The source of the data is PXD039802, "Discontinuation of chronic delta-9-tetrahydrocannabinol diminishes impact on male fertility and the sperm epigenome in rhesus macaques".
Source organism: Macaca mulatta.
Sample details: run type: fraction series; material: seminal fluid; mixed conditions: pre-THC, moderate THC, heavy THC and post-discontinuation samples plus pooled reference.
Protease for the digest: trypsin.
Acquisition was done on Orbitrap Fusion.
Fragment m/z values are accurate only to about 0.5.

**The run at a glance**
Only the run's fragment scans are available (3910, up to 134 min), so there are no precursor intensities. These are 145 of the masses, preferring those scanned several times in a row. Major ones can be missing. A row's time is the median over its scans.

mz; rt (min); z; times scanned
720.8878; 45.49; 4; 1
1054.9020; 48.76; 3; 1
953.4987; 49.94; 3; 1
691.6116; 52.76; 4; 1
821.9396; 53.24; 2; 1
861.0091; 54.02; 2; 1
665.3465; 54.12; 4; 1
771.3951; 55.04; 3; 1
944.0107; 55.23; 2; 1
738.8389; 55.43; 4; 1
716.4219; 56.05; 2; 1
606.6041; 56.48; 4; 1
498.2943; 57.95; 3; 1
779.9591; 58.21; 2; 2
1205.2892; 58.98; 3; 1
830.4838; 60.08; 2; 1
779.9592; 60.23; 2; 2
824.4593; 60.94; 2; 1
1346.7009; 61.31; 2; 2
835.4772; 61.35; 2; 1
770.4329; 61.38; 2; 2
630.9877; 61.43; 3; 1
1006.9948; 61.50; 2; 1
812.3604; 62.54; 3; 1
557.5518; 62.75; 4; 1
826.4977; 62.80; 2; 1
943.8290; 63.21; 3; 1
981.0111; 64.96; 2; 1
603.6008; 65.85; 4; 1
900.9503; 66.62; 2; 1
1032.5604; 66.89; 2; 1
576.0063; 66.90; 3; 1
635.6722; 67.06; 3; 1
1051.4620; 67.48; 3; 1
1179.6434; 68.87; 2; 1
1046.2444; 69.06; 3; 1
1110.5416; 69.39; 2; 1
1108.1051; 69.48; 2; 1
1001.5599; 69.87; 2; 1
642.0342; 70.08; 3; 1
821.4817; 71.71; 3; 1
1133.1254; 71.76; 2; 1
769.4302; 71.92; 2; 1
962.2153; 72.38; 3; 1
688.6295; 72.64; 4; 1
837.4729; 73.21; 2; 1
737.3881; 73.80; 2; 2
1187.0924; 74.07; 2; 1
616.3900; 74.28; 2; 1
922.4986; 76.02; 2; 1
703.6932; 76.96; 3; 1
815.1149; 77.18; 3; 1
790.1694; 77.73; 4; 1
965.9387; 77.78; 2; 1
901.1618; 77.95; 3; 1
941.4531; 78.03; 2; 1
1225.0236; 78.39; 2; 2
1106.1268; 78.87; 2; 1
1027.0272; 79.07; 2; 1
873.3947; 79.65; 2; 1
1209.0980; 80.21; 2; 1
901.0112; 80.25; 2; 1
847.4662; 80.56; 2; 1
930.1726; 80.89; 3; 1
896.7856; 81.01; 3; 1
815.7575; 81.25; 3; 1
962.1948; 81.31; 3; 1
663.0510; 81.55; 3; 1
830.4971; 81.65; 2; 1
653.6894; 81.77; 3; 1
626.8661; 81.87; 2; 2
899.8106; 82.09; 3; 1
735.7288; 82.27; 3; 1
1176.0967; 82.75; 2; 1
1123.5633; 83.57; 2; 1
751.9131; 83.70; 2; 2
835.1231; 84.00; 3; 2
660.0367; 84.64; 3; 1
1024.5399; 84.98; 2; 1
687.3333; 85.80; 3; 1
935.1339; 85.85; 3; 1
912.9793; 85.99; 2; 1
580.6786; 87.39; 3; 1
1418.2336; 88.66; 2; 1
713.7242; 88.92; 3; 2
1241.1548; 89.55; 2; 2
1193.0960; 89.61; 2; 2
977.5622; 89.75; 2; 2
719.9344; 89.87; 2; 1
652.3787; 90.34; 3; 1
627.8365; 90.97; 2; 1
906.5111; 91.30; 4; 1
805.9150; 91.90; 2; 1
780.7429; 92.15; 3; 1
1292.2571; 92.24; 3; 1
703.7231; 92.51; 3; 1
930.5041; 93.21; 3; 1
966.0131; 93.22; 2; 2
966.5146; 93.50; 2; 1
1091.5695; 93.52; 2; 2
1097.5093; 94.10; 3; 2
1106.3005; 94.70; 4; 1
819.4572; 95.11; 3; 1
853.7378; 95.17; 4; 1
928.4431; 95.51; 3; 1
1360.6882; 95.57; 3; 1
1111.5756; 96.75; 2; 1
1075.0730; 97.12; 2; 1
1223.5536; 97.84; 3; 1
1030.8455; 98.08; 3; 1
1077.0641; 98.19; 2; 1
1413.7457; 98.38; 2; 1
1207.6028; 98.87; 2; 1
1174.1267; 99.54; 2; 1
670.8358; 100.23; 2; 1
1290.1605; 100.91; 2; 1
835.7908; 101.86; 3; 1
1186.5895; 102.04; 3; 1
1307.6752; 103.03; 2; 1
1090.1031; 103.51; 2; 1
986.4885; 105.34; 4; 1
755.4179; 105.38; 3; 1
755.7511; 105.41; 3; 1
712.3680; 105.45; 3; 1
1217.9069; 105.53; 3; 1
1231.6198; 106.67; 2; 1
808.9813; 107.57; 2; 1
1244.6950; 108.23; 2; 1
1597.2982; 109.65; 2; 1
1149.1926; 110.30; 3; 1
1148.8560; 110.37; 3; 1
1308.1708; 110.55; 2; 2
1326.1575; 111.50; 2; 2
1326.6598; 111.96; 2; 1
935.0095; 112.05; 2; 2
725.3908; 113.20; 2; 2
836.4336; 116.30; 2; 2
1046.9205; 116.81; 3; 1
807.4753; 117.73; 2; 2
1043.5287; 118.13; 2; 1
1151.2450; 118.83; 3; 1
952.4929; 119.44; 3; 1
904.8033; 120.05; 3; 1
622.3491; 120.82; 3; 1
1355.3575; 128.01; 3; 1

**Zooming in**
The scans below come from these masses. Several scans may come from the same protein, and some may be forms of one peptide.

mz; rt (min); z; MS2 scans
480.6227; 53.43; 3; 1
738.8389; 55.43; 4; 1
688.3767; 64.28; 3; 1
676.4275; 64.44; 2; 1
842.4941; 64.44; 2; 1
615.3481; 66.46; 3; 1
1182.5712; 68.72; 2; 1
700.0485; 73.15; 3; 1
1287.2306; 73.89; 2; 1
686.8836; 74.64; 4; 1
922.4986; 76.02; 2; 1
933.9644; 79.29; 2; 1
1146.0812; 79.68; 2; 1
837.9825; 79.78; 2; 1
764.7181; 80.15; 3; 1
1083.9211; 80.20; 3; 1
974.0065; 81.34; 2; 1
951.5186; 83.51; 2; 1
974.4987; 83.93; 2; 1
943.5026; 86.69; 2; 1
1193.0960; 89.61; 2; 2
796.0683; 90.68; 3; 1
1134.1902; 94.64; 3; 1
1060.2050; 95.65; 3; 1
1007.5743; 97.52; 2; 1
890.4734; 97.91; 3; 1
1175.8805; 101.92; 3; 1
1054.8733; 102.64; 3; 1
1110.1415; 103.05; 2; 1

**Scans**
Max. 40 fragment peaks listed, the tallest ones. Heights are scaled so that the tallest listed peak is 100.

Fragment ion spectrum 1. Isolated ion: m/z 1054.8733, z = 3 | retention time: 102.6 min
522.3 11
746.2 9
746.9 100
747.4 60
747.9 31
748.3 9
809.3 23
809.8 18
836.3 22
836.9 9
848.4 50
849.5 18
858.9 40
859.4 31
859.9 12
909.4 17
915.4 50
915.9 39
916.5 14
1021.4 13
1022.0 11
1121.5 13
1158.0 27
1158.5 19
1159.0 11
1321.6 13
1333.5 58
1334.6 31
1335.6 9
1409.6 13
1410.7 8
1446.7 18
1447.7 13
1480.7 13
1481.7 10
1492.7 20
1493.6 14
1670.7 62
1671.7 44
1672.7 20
Likeliest peptide: (+304.21)-WLSEPMFVDAHVIPDGTDPNDAK(+304.21), probability 0.90
Marked peaks:
y2	522.3
b11^2	809.3
y5	848.4
y5 isotope	849.5
b12^2	858.9
b13^2	915.4
b15^2	1021.4
y8	1121.5
b18^2	1158.0
b21^2	1321.6
y10	1333.5
y10 isotope	1334.6
b9	1409.6
b9 isotope	1410.7
y11	1446.7
y11 isotope	1447.7
b10	1480.7
b10 isotope	1481.7

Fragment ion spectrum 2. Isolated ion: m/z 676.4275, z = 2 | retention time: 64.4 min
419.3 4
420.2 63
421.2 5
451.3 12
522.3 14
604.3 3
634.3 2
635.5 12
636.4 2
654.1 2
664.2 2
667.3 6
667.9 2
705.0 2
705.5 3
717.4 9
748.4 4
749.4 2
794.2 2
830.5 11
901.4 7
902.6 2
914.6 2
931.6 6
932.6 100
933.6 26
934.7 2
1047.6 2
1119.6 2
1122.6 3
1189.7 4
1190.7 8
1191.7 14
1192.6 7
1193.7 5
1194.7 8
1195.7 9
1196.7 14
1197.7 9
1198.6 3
Likeliest peptide: (+304.21)-DPSLLAK(+304.21), probability 0.99
Marked peaks:
b1	420.2
b1 isotope	421.2
y1	451.3
y2	522.3
b3	604.3
y3	635.5
y3 isotope	636.4
parent-18^2	667.3
b4	717.4
y4	748.4
y4 isotope	749.4
b5	830.5
b6	901.4
b6 isotope	902.6
y6-18	914.6
y6	932.6
y6 isotope	933.6

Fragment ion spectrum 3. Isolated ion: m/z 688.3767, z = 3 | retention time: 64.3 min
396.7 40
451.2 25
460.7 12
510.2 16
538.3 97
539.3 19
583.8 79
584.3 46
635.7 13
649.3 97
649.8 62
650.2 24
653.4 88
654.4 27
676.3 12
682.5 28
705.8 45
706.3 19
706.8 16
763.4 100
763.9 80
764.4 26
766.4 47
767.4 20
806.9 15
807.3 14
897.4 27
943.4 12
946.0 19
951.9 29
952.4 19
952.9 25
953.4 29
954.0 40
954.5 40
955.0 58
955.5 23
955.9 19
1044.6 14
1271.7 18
Likeliest peptide: (+304.21)-RSEDQVFMIDSK(+304.21), probability 0.99
Marked peaks:
b4^2	396.7
y1	451.2
b5^2	460.7
b6^2	510.2
y2	538.3
y2 isotope	539.3
b7^2	583.8
b8^2	649.8
y3	653.4
y3 isotope	654.4
parent-18^3	682.5
b9^2	705.8
b10^2	763.4
y4	766.4
y4 isotope	767.4
b11^2	806.9
y5	897.4
y6	1044.6
y8	1271.7

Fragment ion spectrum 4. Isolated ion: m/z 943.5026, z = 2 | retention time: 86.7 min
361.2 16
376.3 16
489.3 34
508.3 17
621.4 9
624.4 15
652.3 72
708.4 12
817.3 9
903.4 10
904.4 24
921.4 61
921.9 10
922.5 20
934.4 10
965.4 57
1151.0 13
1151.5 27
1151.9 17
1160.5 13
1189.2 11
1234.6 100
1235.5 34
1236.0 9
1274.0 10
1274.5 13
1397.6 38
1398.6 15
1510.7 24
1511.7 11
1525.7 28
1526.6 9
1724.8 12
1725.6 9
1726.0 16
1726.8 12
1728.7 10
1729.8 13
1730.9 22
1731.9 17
Likeliest peptide: no reliable match

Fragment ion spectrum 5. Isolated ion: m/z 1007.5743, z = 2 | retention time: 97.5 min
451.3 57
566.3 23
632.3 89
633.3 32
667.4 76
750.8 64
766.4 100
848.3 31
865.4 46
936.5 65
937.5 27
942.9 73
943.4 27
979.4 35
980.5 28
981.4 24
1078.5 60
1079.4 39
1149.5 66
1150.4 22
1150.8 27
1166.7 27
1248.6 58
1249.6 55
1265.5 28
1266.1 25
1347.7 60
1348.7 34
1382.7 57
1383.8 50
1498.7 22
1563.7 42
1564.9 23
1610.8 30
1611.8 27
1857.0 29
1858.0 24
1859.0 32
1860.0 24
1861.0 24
Likeliest peptide: (+304.21)-VLDSEMVAVVTDK(+304.21), probability 0.99
Marked peaks:
y1	451.3
y2	566.3
b3	632.3
b3 isotope	633.3
y3	667.4
y4	766.4
b5	848.3
y5	865.4
y6	936.5
y6 isotope	937.5
b6	979.4
b6 isotope	980.5
b7	1078.5
b7 isotope	1079.4
b8	1149.5
b8 isotope	1150.4
y8	1166.7
b9	1248.6
b9 isotope	1249.6
b10	1347.7
b10 isotope	1348.7
y10	1382.7
y10 isotope	1383.8
b12	1563.7
y12	1610.8
y12 isotope	1611.8

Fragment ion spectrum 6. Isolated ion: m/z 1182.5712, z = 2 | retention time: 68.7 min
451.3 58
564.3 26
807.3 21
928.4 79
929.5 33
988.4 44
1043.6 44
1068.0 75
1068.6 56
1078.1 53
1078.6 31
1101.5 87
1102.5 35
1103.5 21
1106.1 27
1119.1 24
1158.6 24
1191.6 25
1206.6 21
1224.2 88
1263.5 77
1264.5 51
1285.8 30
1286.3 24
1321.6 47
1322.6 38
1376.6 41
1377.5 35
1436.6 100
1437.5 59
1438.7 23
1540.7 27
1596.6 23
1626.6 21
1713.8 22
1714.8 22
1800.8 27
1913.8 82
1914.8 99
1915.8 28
Likeliest peptide: (+304.21)-C(+57.02)VSSSYLGYDC(+57.02)TTDK(+304.21), probability 0.99
Marked peaks:
y1	451.3
b2	564.3
b5-18	807.3
y5	928.4
y5 isotope	929.5
b6	988.4
y6	1043.6
b7	1101.5
b7 isotope	1102.5
b8	1158.6
y7	1206.6
y8	1263.5
y8 isotope	1264.5
b9	1321.6
b9 isotope	1322.6
y9	1376.6
y9 isotope	1377.5
b10	1436.6
b10 isotope	1437.5
b11	1596.6
y11	1626.6
y12	1713.8
y12 isotope	1714.8
y13	1800.8
b14	1913.8
b14 isotope	1914.8

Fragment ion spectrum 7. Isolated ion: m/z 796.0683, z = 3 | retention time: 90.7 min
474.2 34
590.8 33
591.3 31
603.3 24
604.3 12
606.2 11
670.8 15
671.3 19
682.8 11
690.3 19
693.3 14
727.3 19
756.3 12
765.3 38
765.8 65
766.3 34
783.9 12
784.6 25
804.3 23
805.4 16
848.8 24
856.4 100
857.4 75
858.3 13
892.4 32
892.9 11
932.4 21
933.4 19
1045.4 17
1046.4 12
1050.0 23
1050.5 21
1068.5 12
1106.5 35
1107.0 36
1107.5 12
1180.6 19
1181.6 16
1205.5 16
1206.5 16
Likeliest peptide: (+304.21)-EATSYPNLC(+57.02)LQNSEWLR at M+1, probability 0.55 or (+304.21)-EATSYPNLC(+57.02)LQN(+0.98)SEWLR, probability 0.25 or (+304.21)-EATSYPN(+0.98)LC(+57.02)LQNSEWLR, probability 0.10 or (+304.21)-EATSYPNLC(+57.02)LQ(+0.98)NSEWLR, probability 0.05
A deamidated peptide is hard to tell from a heavier isotope of the unmodified one.
Marked peaks, taking the likeliest candidate:
y3	474.2
b8^2	590.8
y4	603.3
y4 isotope	604.3
b3	606.2
b9^2	671.3
y5	690.3
b4	693.3
b10^2	727.3
y12-18^2	756.3
y12^2	765.8
y6	804.3
b12^2	848.8
b5	856.4
b13^2	892.4
y7	932.4
y8	1045.4
y8 isotope	1046.4
b15^2	1050.0
b7-17	1050.5
b16^2	1106.5
b8	1180.6
b8 isotope	1181.6
y9	1205.5

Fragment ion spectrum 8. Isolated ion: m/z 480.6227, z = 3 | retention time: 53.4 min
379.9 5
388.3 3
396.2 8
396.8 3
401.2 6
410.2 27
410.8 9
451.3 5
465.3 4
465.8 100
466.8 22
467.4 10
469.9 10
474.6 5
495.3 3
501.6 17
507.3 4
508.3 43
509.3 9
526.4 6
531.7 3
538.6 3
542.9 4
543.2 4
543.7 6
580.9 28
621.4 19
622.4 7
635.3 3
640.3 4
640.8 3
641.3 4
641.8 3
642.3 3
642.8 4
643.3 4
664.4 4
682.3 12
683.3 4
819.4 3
Likeliest peptide: (+304.21)-EFTHLGK(+304.21), probability 0.99
Marked peaks:
y4^2	379.9
b4^2	410.2
y1	451.3
y2	508.3
y2 isotope	509.3
y3	621.4
y3 isotope	622.4
b3-18	664.4
b3	682.3
b3 isotope	683.3
b4	819.4

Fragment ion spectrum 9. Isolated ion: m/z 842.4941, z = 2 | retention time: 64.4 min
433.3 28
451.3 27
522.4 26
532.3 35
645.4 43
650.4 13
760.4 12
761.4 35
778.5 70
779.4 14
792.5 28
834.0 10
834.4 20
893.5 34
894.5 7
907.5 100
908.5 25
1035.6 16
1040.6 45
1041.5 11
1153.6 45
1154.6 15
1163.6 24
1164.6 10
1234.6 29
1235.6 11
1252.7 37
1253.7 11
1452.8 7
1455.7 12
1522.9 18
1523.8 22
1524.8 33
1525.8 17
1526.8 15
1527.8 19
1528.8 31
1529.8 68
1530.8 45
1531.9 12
Likeliest peptide: unknown

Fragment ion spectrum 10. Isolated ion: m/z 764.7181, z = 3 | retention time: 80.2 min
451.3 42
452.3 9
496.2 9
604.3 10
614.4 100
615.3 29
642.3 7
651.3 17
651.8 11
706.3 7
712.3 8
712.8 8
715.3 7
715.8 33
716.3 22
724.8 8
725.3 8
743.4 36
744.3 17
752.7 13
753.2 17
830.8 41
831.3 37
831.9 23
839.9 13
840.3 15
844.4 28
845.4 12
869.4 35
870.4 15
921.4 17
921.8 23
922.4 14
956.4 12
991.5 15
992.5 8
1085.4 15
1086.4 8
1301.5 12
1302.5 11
Likeliest peptide: (+304.21)-LC(+57.02)AGYSEN(+0.98)TFTEYK(+304.21), probability 0.95
Marked peaks:
y1	451.3
y1 isotope	452.3
y5^2	496.2
y7^2	604.3
y2	614.4
y2 isotope	615.3
b9-18^2	642.3
b9^2	651.3
b4	706.3
y9^2	712.3
b10-18^2	715.8
b10^2	724.8
y3	743.4
y3 isotope	744.3
b12-18^2	830.8
b12^2	840.3
y4	844.4
y4 isotope	845.4
b5	869.4
b5 isotope	870.4
b13^2	921.8
b6	956.4
y5	991.5
y5 isotope	992.5
b7	1085.4
b7 isotope	1086.4
b9	1301.5
b9 isotope	1302.5

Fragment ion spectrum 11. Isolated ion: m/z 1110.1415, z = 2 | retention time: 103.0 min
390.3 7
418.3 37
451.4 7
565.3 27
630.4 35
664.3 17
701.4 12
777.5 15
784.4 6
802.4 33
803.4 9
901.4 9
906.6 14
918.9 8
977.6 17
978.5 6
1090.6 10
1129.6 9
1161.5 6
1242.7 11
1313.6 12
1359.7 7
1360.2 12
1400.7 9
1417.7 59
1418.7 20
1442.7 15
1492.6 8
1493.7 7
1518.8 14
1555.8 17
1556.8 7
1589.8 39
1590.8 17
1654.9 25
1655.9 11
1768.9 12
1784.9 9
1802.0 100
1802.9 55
Likeliest peptide: (+304.21)-LPDATPTELAELVNK(+304.21), probability 0.99
Marked peaks:
a1	390.3
b1	418.3
y1	451.4
y2	565.3
b3	630.4
y3	664.3
b4	701.4
y4	777.5
b5-18	784.4
b5	802.4
b5 isotope	803.4
y14^2	901.4
y5	906.6
y6	977.6
y6 isotope	978.5
y7	1090.6
b8	1129.6
b9	1242.7
b10	1313.6
y10-17	1400.7
y10	1417.7
y10 isotope	1418.7
b11	1442.7
y11	1518.8
b12	1555.8
b12 isotope	1556.8
y12	1589.8
y12 isotope	1590.8
b13	1654.9
b13 isotope	1655.9
b14	1768.9
y14-17	1784.9
y14	1802.0
y14 isotope	1802.9

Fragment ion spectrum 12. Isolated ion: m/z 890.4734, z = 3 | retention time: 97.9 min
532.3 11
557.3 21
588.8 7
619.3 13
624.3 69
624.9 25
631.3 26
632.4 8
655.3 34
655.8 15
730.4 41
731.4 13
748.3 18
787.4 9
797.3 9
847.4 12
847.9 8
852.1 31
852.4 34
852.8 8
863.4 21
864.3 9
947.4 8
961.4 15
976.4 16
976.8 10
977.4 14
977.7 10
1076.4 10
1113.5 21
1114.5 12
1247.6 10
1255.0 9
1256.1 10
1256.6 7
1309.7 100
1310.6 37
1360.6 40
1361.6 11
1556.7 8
Likeliest peptide: (+304.21)-NIVVGC(+57.02)ENGLPVHLDESIFRP, probability 0.99
Marked peaks:
y4 or b2	532.3
y9^2	557.3
y5	619.3
b9^2	624.3
b3	631.3
b3 isotope	632.4
y11^2	655.3
b4	730.4
b4 isotope	731.4
y6	748.3
b5	787.4
y14^2	797.3
b13^2	847.4
b20^3	852.4
y7	863.4
y7 isotope	864.3
b6	947.4
b15^2 or y17-18^2	961.4
y8	976.4
b7	1076.4
y9	1113.5
y9 isotope	1114.5
b9	1247.6
y11	1309.7
y11 isotope	1310.6
b10	1360.6
b10 isotope	1361.6
b12	1556.7

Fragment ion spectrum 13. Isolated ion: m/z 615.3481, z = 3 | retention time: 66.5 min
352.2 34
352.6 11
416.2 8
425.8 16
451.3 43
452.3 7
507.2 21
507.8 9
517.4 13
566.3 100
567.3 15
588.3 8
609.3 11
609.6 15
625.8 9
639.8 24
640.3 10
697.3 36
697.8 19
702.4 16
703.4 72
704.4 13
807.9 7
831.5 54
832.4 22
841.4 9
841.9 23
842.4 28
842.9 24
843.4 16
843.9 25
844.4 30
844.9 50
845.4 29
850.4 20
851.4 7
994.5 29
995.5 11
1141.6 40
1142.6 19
Likeliest peptide: (+304.21)-LVANEYFHDK(+304.21), probability 0.99
Marked peaks:
y3^2	352.2
b5^2	416.2
y4^2	425.8
y1	451.3
y1 isotope	452.3
y5^2	507.2
b2	517.4
y2	566.3
y2 isotope	567.3
b3	588.3
parent-18^3	609.6
b8^2	639.8
b9^2	697.3
b4	702.4
y3	703.4
y3 isotope	704.4
b5	831.5
y4	850.4
y4 isotope	851.4
b6	994.5
b6 isotope	995.5
b7	1141.6

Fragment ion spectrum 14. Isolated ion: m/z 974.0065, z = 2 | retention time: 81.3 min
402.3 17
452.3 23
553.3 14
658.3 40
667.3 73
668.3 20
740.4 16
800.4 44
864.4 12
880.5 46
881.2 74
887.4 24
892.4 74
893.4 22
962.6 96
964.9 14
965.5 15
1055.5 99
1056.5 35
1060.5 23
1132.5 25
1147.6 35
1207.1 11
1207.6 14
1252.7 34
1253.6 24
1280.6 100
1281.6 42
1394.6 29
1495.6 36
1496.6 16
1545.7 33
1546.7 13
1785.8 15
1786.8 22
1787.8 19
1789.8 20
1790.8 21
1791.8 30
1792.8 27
Likeliest peptide: (+304.21)-FTNPQPASPWDNLR, probability 0.99
Marked peaks:
y3	402.3
b1	452.3
b2	553.3
b3	667.3
b3 isotope	668.3
y6	800.4
a5	864.4
y7	887.4
b5	892.4
b5 isotope	893.4
parent-18^2	964.9
y9	1055.5
y9 isotope	1056.5
b7	1060.5
b8	1147.6
y11	1280.6
y11 isotope	1281.6
y12	1394.6
y13	1495.6
y13 isotope	1496.6
b11	1545.7
b11 isotope	1546.7

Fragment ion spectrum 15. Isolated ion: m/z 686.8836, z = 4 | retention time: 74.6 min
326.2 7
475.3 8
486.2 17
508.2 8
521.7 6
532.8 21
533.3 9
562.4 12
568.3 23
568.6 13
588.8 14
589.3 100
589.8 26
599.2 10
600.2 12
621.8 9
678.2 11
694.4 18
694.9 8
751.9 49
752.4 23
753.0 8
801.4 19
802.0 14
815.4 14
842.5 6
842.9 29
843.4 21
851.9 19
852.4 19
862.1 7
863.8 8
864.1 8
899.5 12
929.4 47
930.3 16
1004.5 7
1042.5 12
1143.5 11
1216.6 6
Likeliest peptide: (+304.21)-K(+304.21)PDDIPIDVTINESISHSR, probability 0.99
Marked peaks:
b3^2	475.3
y4	486.2
y9^2	521.7
b4^2	532.8
b5^2	589.3
y5	599.2
y11^2	621.8
b7^2	694.4
b8^2	751.9
b9^2	801.4
y7	815.4
b10-18^2	842.9
b10^2	852.4
b11-18^2	899.5
y8	929.4
y8 isotope	930.3
y18^2	1004.5
y9	1042.5
y10	1143.5

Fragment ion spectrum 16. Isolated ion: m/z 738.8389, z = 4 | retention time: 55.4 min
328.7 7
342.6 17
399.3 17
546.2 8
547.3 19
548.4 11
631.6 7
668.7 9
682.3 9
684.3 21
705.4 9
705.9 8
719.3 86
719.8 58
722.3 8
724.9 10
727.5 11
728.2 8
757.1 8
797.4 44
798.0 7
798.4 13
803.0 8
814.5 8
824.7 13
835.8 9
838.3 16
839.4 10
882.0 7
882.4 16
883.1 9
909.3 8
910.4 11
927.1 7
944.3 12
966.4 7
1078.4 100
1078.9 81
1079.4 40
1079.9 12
Likeliest peptide: (+304.21)-NQHIPQYC(+57.02)GSC(+57.02)WAHASTSAMADR, probability 0.90
Marked peaks:
b3^2	342.6
b4^2	399.3
y5-17	546.2
b2	547.3
b14^3	682.3
b3	684.3
b15^3	705.9
y19^3	719.3
y20^3	757.1
b4	797.4
y21^3	803.0
y8	838.3
y8 isotope	839.4
y9	909.3
y17^2	966.4
y19^2	1078.4

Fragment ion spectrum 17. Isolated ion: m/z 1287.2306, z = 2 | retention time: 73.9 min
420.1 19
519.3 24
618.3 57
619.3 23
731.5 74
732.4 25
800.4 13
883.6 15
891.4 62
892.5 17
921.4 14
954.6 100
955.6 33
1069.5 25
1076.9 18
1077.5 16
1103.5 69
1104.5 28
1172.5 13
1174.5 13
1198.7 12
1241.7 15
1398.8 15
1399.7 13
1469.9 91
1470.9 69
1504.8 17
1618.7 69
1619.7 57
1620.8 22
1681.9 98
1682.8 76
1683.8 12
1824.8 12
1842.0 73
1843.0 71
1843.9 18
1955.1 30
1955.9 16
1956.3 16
Likeliest peptide: (+304.21)-DVVIC(+57.02)PDASLEDAK(+304.21)K(+304.21) at M+1, probability 0.99
Marked peaks:
b1	420.1
b2	519.3
b3	618.3
b3 isotope	619.3
b4	731.5
b4 isotope	732.4
y2	883.6
b5	891.4
b5 isotope	892.5
y11^2	921.4
y3	954.6
y3 isotope	955.6
y4	1069.5
y14^2	1076.9
b7	1103.5
b7 isotope	1104.5
b8	1174.5
y5	1198.7
y7	1398.8
y7 isotope	1399.7
y8	1469.9
y8 isotope	1470.9
b12	1618.7
b12 isotope	1619.7
y10	1681.9
y10 isotope	1682.8
y11	1842.0
y11 isotope	1843.0
y12	1955.1
y12 isotope	1955.9

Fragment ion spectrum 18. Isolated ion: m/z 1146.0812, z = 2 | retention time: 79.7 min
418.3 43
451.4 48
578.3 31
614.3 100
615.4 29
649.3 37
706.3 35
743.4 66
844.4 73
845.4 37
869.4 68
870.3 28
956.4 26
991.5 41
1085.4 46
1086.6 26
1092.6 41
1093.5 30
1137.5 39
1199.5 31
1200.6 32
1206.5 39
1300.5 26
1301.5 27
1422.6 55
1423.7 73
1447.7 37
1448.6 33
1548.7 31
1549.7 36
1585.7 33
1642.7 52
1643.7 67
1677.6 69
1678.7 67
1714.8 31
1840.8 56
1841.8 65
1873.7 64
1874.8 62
Against scan 10, the neutral mass is about 0.98 Da lighter. Recurring here: that scan's b5, b6, b7, y1, y2, y3, y4 and y5.
Likeliest peptide: (+304.21)-LC(+57.02)AGYSENTFTEYK(+304.21), probability 0.99
Marked peaks:
b1	418.3
y1	451.4
b2	578.3
y2	614.3
y2 isotope	615.4
b3	649.3
b4	706.3
y3	743.4
y4	844.4
y4 isotope	845.4
b5	869.4
b5 isotope	870.3
b6	956.4
y5	991.5
b7	1085.4
b7 isotope	1086.6
y6	1092.6
y6 isotope	1093.5
b8	1199.5
y7	1206.5
b9	1300.5
y9	1422.6
b10	1447.7
b10 isotope	1448.6
b11	1548.7
b11 isotope	1549.7
y10	1585.7
y11	1642.7
b12	1677.6
b12 isotope	1678.7
b13	1840.8
b13 isotope	1841.8
y13	1873.7
y13 isotope	1874.8

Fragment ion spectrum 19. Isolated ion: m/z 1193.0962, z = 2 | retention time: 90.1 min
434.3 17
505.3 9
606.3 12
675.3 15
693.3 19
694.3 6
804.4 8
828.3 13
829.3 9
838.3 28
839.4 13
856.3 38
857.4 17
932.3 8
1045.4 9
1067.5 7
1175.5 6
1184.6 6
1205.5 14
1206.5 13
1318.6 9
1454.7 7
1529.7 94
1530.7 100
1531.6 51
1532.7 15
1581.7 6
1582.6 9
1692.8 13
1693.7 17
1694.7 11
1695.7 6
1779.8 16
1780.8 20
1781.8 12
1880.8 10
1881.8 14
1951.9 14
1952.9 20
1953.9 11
Likeliest peptide: (+304.21)-EATSYPNLC(+57.02)LQNSEWLR, probability 0.99
Marked peaks:
b1	434.3
b2	505.3
b3	606.3
b4-18	675.3
b4	693.3
b4 isotope	694.3
y6	804.4
a5	828.3
b5-18	838.3
b5-18 isotope	839.4
b5	856.3
b5 isotope	857.4
y7	932.3
y8	1045.4
b7	1067.5
y9	1205.5
y9 isotope	1206.5
y10	1318.6
y12	1529.7
y12 isotope	1530.7
b11	1581.7
y13	1692.8
y14	1779.8
y14 isotope	1780.8
y15	1880.8
y15 isotope	1881.8
y16	1951.9
y16 isotope	1952.9

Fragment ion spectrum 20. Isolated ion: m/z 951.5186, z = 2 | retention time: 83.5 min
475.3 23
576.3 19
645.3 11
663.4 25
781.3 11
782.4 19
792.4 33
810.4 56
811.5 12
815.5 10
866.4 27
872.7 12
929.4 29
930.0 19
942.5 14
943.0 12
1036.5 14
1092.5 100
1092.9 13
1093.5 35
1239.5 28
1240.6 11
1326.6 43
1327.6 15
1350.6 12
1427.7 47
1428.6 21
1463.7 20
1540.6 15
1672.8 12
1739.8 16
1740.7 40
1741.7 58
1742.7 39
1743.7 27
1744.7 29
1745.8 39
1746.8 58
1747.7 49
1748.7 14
Likeliest peptide: (+304.21)-GLTSFPENTVITYR, probability 0.99
Marked peaks:
b2	475.3
b3	576.3
b4-18	645.3
b4	663.4
a5	782.4
b5-18	792.4
b5	810.4
b5 isotope	811.5
y7	866.4
parent-18^2	942.5
b7	1036.5
y9	1092.5
y10	1239.5
y10 isotope	1240.6
y11	1326.6
y11 isotope	1327.6
b10	1350.6
y12	1427.7
y12 isotope	1428.6
b11	1463.7
y13	1540.6

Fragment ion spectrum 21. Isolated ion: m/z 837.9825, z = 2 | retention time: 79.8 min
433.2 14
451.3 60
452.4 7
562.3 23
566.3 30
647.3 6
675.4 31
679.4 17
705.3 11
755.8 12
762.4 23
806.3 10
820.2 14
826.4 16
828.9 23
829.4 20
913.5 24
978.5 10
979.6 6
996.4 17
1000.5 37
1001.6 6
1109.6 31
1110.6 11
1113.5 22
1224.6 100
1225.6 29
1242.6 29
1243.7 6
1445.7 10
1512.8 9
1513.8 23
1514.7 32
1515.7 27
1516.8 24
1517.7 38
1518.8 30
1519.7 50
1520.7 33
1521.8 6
Likeliest peptide: (+304.21)-QELSSFIDK(+304.21), probability 0.99
Marked peaks:
b1	433.2
y1	451.3
y1 isotope	452.4
b2	562.3
y2	566.3
a3	647.3
b3	675.4
y3	679.4
b4	762.4
y4	826.4
parent-18^2	828.9
y5	913.5
b6-18	978.5
b6-18 isotope	979.6
b6	996.4
y6	1000.5
y6 isotope	1001.6
b7	1109.6
b7 isotope	1110.6
y7	1113.5
b8	1224.6
y8	1242.6
y8 isotope	1243.7

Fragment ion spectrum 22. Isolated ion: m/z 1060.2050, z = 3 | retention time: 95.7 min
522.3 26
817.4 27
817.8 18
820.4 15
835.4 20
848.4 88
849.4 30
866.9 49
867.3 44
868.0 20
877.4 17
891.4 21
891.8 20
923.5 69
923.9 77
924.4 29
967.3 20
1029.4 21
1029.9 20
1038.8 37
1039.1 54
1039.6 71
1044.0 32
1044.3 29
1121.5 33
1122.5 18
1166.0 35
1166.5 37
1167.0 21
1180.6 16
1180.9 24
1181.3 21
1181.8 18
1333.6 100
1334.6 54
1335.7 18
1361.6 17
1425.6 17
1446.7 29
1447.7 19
Compared with scan 1, this peptide measures about 16.00 Da heavier. Recurring here: scan 1's y2, y5, y8, y10 and y11. Moved by the same mass, divided by the ion's charge: scan 1's b9 to 1425.6, b11^2 to 817.4, b12^2 to 866.9, b15^2 to 1029.4, b18^2 to 1166.5.
Likeliest peptide: (+304.21)-WLSEPM(+15.99)FVDAHVIPDGTDPNDAK(+304.21), probability 0.90
Marked peaks:
y2	522.3
b11^2	817.4
b4	820.4
y5	848.4
y5 isotope	849.4
b12^2	866.9
y14^2	877.4
b13^2	923.9
b15^2	1029.4
y8	1121.5
y8 isotope	1122.5
b18^2	1166.5
y19^2	1180.6
y10	1333.6
y10 isotope	1334.6
b9	1425.6
y11	1446.7
y11 isotope	1447.7

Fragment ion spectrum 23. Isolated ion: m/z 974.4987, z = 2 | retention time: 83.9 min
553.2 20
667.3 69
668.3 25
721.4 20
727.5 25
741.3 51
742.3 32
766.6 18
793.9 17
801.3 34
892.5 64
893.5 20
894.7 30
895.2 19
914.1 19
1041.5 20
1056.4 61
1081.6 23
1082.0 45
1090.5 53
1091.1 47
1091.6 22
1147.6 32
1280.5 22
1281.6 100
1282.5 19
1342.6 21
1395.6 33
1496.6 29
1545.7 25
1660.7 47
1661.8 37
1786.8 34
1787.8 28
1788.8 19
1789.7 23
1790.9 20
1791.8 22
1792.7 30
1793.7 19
Relative to scan 14, this peptide measures about 0.98 Da heavier. Shared peaks include scan 14's b2, b3, b5, b8 and b11.
Likeliest peptide: (+304.21)-FTNPQPASPWDN(+0.98)LR, probability 0.98
Marked peaks:
b2	553.2
b3	667.3
b3 isotope	668.3
y6	801.3
b5	892.5
b5 isotope	893.5
y9	1056.4
b8	1147.6
y11	1281.6
y11 isotope	1282.5
y12	1395.6
y13	1496.6
b11	1545.7
b12	1660.7
b12 isotope	1661.8

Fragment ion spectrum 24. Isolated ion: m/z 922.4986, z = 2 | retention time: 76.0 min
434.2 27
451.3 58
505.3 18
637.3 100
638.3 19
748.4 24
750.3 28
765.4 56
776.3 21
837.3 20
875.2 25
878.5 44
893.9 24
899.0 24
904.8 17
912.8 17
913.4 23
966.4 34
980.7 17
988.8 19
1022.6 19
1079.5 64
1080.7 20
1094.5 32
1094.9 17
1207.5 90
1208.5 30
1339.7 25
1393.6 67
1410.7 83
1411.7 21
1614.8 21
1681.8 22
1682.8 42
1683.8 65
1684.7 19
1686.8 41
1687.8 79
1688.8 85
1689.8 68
Likeliest peptide: (+304.21)-EAGGMSELQWK(+304.21), probability 0.99
Marked peaks:
b1	434.2
y1	451.3
b2	505.3
y2	637.3
y2 isotope	638.3
y3-17	748.4
b5	750.3
y3	765.4
b6	837.3
y4	878.5
parent-18^2	913.4
b7	966.4
b8	1079.5
y6	1094.5
b9	1207.5
b9 isotope	1208.5
y9	1339.7
b10	1393.6
y10	1410.7
y10 isotope	1411.7

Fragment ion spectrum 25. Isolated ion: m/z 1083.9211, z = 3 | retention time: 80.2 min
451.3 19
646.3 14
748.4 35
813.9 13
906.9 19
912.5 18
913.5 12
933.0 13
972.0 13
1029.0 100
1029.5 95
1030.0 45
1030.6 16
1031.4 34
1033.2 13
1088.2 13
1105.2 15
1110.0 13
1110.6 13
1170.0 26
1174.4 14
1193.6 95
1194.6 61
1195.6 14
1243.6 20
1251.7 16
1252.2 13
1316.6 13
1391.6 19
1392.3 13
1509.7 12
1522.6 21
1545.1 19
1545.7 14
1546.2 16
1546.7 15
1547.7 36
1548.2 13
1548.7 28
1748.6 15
Likeliest peptide: (+304.21)-SQVEPADYK(+304.21)ADEDPALFQSVK(+304.21), probability 0.99
Marked peaks:
y1	451.3
b4	748.4
b9^2	813.9
b11^2	906.9
y5	912.5
y5 isotope	913.5
b13^2	1029.5
b7	1031.4
y14^2	1110.0
b16^2	1170.0
y8	1193.6
y17^2	1251.7
y18^2	1316.6

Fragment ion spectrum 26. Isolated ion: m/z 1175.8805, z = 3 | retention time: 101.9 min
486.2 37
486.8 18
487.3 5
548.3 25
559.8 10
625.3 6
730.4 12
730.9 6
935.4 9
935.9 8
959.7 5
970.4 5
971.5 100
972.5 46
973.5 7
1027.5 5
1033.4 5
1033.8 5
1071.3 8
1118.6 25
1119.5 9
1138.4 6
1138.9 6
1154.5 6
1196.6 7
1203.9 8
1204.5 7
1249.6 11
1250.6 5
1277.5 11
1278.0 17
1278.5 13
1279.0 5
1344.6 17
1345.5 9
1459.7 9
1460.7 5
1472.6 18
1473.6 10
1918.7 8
Likeliest peptide: (+304.21)-AQC(+57.02)DEYC(+57.02)IQGDNC(+57.02)FPIMFPPNDPK(+304.21) at M+1, probability 0.90
Marked peaks:
y6^2	486.8
y2	548.3
y7^2	559.8
y8^2	625.3
y10^2	730.4
b13^2	959.7
y6	971.5
y6 isotope	972.5
b14^2	1033.4
b6	1071.3
y7	1118.6
y7 isotope	1119.5
b17^2	1203.9
y8	1249.6
y8 isotope	1250.6
b18^2	1278.0
b8	1344.6
b8 isotope	1345.5
y10	1459.7
y10 isotope	1460.7
b9	1472.6
b9 isotope	1473.6
b13	1918.7

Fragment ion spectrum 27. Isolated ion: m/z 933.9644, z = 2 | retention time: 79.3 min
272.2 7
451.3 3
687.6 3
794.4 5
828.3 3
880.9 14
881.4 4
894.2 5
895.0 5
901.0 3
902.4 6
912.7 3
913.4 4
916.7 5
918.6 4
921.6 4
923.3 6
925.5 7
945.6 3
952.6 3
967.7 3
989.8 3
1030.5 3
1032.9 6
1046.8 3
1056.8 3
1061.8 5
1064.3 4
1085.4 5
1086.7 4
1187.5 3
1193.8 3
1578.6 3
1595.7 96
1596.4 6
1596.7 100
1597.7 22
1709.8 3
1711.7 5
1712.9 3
Likeliest peptide: (+304.21)-TATSEYQTFFDPR, probability 0.60 or (+304.21)-DVMEDAVEDRLDR, probability 0.05 or something else, probability 0.35
The fragments do not clearly separate these candidates.
Marked peaks, taking the likeliest candidate:
y2	272.2
b5	794.4
b7	1085.4
b11-17	1578.6
b11	1595.7

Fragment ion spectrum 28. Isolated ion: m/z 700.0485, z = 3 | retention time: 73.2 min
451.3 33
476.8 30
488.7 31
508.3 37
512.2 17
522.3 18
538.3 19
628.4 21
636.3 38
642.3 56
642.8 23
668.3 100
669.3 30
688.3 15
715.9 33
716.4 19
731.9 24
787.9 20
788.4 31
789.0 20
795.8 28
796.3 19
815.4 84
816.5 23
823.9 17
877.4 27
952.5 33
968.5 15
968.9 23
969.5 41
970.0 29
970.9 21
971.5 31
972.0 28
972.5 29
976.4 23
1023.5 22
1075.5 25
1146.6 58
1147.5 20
Likeliest peptide: (+304.21)-SEDLQVVAHFC(+57.02)GK(+304.21), probability 0.99
Marked peaks:
y1	451.3
y5^2	476.8
b6^2	488.7
y2	508.3
y6^2	512.2
b7^2	538.3
b3	636.3
b9^2	642.3
y3	668.3
y3 isotope	669.3
b10^2	715.9
y10^2	731.9
b11^2	795.8
y4	815.4
y4 isotope	816.5
b5	877.4
y5	952.5
b6	976.4
y6	1023.5
b7	1075.5
b8	1146.6
b8 isotope	1147.5

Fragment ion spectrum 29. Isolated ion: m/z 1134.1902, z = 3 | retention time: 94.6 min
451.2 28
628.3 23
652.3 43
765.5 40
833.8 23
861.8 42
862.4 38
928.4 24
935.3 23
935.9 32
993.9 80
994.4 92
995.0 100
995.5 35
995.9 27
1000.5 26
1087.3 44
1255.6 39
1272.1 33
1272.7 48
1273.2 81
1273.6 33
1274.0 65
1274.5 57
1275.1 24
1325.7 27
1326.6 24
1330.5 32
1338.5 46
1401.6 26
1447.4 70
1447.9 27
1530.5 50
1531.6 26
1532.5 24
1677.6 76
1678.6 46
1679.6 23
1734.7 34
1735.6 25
Likeliest peptide: (+304.21)-QC(+57.02)MDTFGGEAEFGPTEC(+57.02)YSYLNSK(+304.21) at M+1, probability 0.90
Marked peaks:
y1	451.2
y3	652.3
y4	765.5
y11^2	833.8
y12^2	861.8
y5	928.4
y13^2	935.9
b6	1087.3
b9	1330.5
y8 or y21^2	1338.5
b10	1401.6
b11	1530.5
b11 isotope	1531.6
b12	1677.6
b12 isotope	1678.6
b13	1734.7
b13 isotope	1735.6

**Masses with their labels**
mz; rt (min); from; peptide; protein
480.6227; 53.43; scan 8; (+304.21)-EFTHLGK(+304.21); Vitamin D-binding protein (F6WR51)
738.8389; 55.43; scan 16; (+304.21)-NQHIPQYC(+57.02)GSC(+57.02)WAHASTSAMADR; CTSZ
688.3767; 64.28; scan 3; (+304.21)-RSEDQVFMIDSK(+304.21); SEMA3C
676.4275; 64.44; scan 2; (+304.21)-DPSLLAK(+304.21); CD55
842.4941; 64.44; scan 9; unknown; -
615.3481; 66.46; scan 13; (+304.21)-LVANEYFHDK(+304.21); CES5A
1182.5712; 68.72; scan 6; (+304.21)-C(+57.02)VSSSYLGYDC(+57.02)TTDK(+304.21); ADAM2
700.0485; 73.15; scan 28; (+304.21)-SEDLQVVAHFC(+57.02)GK(+304.21); CES5A
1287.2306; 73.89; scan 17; (+304.21)-DVVIC(+57.02)PDASLEDAK(+304.21)K(+304.21) at M+1; PARK7
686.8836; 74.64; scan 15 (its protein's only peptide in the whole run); (+304.21)-K(+304.21)PDDIPIDVTINESISHSR; IL1RAP (rests on one peptide)
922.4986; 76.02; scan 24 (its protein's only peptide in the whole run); (+304.21)-EAGGMSELQWK(+304.21); Peptidase metallopeptidase domain-containing protein (A0A8J8XUI8) (rests on one peptide)
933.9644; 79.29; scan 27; (+304.21)-TATSEYQTFFDPR (uncertain); Prothrombin (A0A5F8AUQ8), if the peptide is right
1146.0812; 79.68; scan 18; (+304.21)-LC(+57.02)AGYSENTFTEYK(+304.21); Vitamin D-binding protein (F6WR51)
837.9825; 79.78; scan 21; (+304.21)-QELSSFIDK(+304.21); Vitamin D-binding protein (F6WR51)
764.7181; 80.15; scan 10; (+304.21)-LC(+57.02)AGYSEN(+0.98)TFTEYK(+304.21); Vitamin D-binding protein (F6WR51)
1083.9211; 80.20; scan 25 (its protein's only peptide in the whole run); (+304.21)-SQVEPADYK(+304.21)ADEDPALFQSVK(+304.21); PITPNB (rests on one peptide)
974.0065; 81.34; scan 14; (+304.21)-FTNPQPASPWDNLR; CES5A
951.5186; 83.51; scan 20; (+304.21)-GLTSFPENTVITYR; CD55
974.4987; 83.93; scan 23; (+304.21)-FTNPQPASPWDN(+0.98)LR; CES5A
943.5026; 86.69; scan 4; unknown; -
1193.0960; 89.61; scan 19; (+304.21)-EATSYPNLC(+57.02)LQNSEWLR; CES5A
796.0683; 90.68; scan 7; (+304.21)-EATSYPNLC(+57.02)LQNSEWLR at M+1 (uncertain); CES5A
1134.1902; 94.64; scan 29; (+304.21)-QC(+57.02)MDTFGGEAEFGPTEC(+57.02)YSYLNSK(+304.21) at M+1; ADAM2
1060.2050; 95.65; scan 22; (+304.21)-WLSEPM(+15.99)FVDAHVIPDGTDPNDAK(+304.21); SEMA3C
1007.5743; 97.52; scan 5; (+304.21)-VLDSEMVAVVTDK(+304.21); SEMA3C
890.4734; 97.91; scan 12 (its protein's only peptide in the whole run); (+304.21)-NIVVGC(+57.02)ENGLPVHLDESIFRP; ANG (rests on one peptide)
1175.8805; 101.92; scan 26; (+304.21)-AQC(+57.02)DEYC(+57.02)IQGDNC(+57.02)FPIMFPPNDPK(+304.21) at M+1; Lactoperoxidase (G7NHR9)
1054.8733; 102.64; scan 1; (+304.21)-WLSEPMFVDAHVIPDGTDPNDAK(+304.21); SEMA3C
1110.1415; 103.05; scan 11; (+304.21)-LPDATPTELAELVNK(+304.21); Vitamin D-binding protein (F6WR51)

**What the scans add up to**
- Scans 1, 3, 5 and 22: 3 peptides of Semaphorin-3C (SEMA3C, F7HNG1). These scans cover residues 147-158, 217-239 and 661-673 of its 751 residues.
- Scans 2 and 20: 2 peptides of Complement decay-accelerating factor (CD55, A0A1D5QPW5). These scans cover residues 46-59 and 131-137 of its 566 residues.
- Scans 6 and 29: 2 peptides of Disintegrin and metalloproteinase domain-containing protein 2 (ADAM2, F7HJK0). These scans cover residues 495-518 and 606-620 of its 735 residues.
- Scans 7, 13, 14, 19, 23 and 28: 4 peptides of Carboxylic ester hydrolase (CES5A, F7AIM4). These scans cover residues 101-131, 296-308 and 412-421 of its 604 residues.
- Scans 8, 10, 11, 18 and 21: 4 peptides of Vitamin D-binding protein (GC, F6WR51). These scans cover residues 47-53, 410-418, 422-435 and 446-460 of its 509 residues.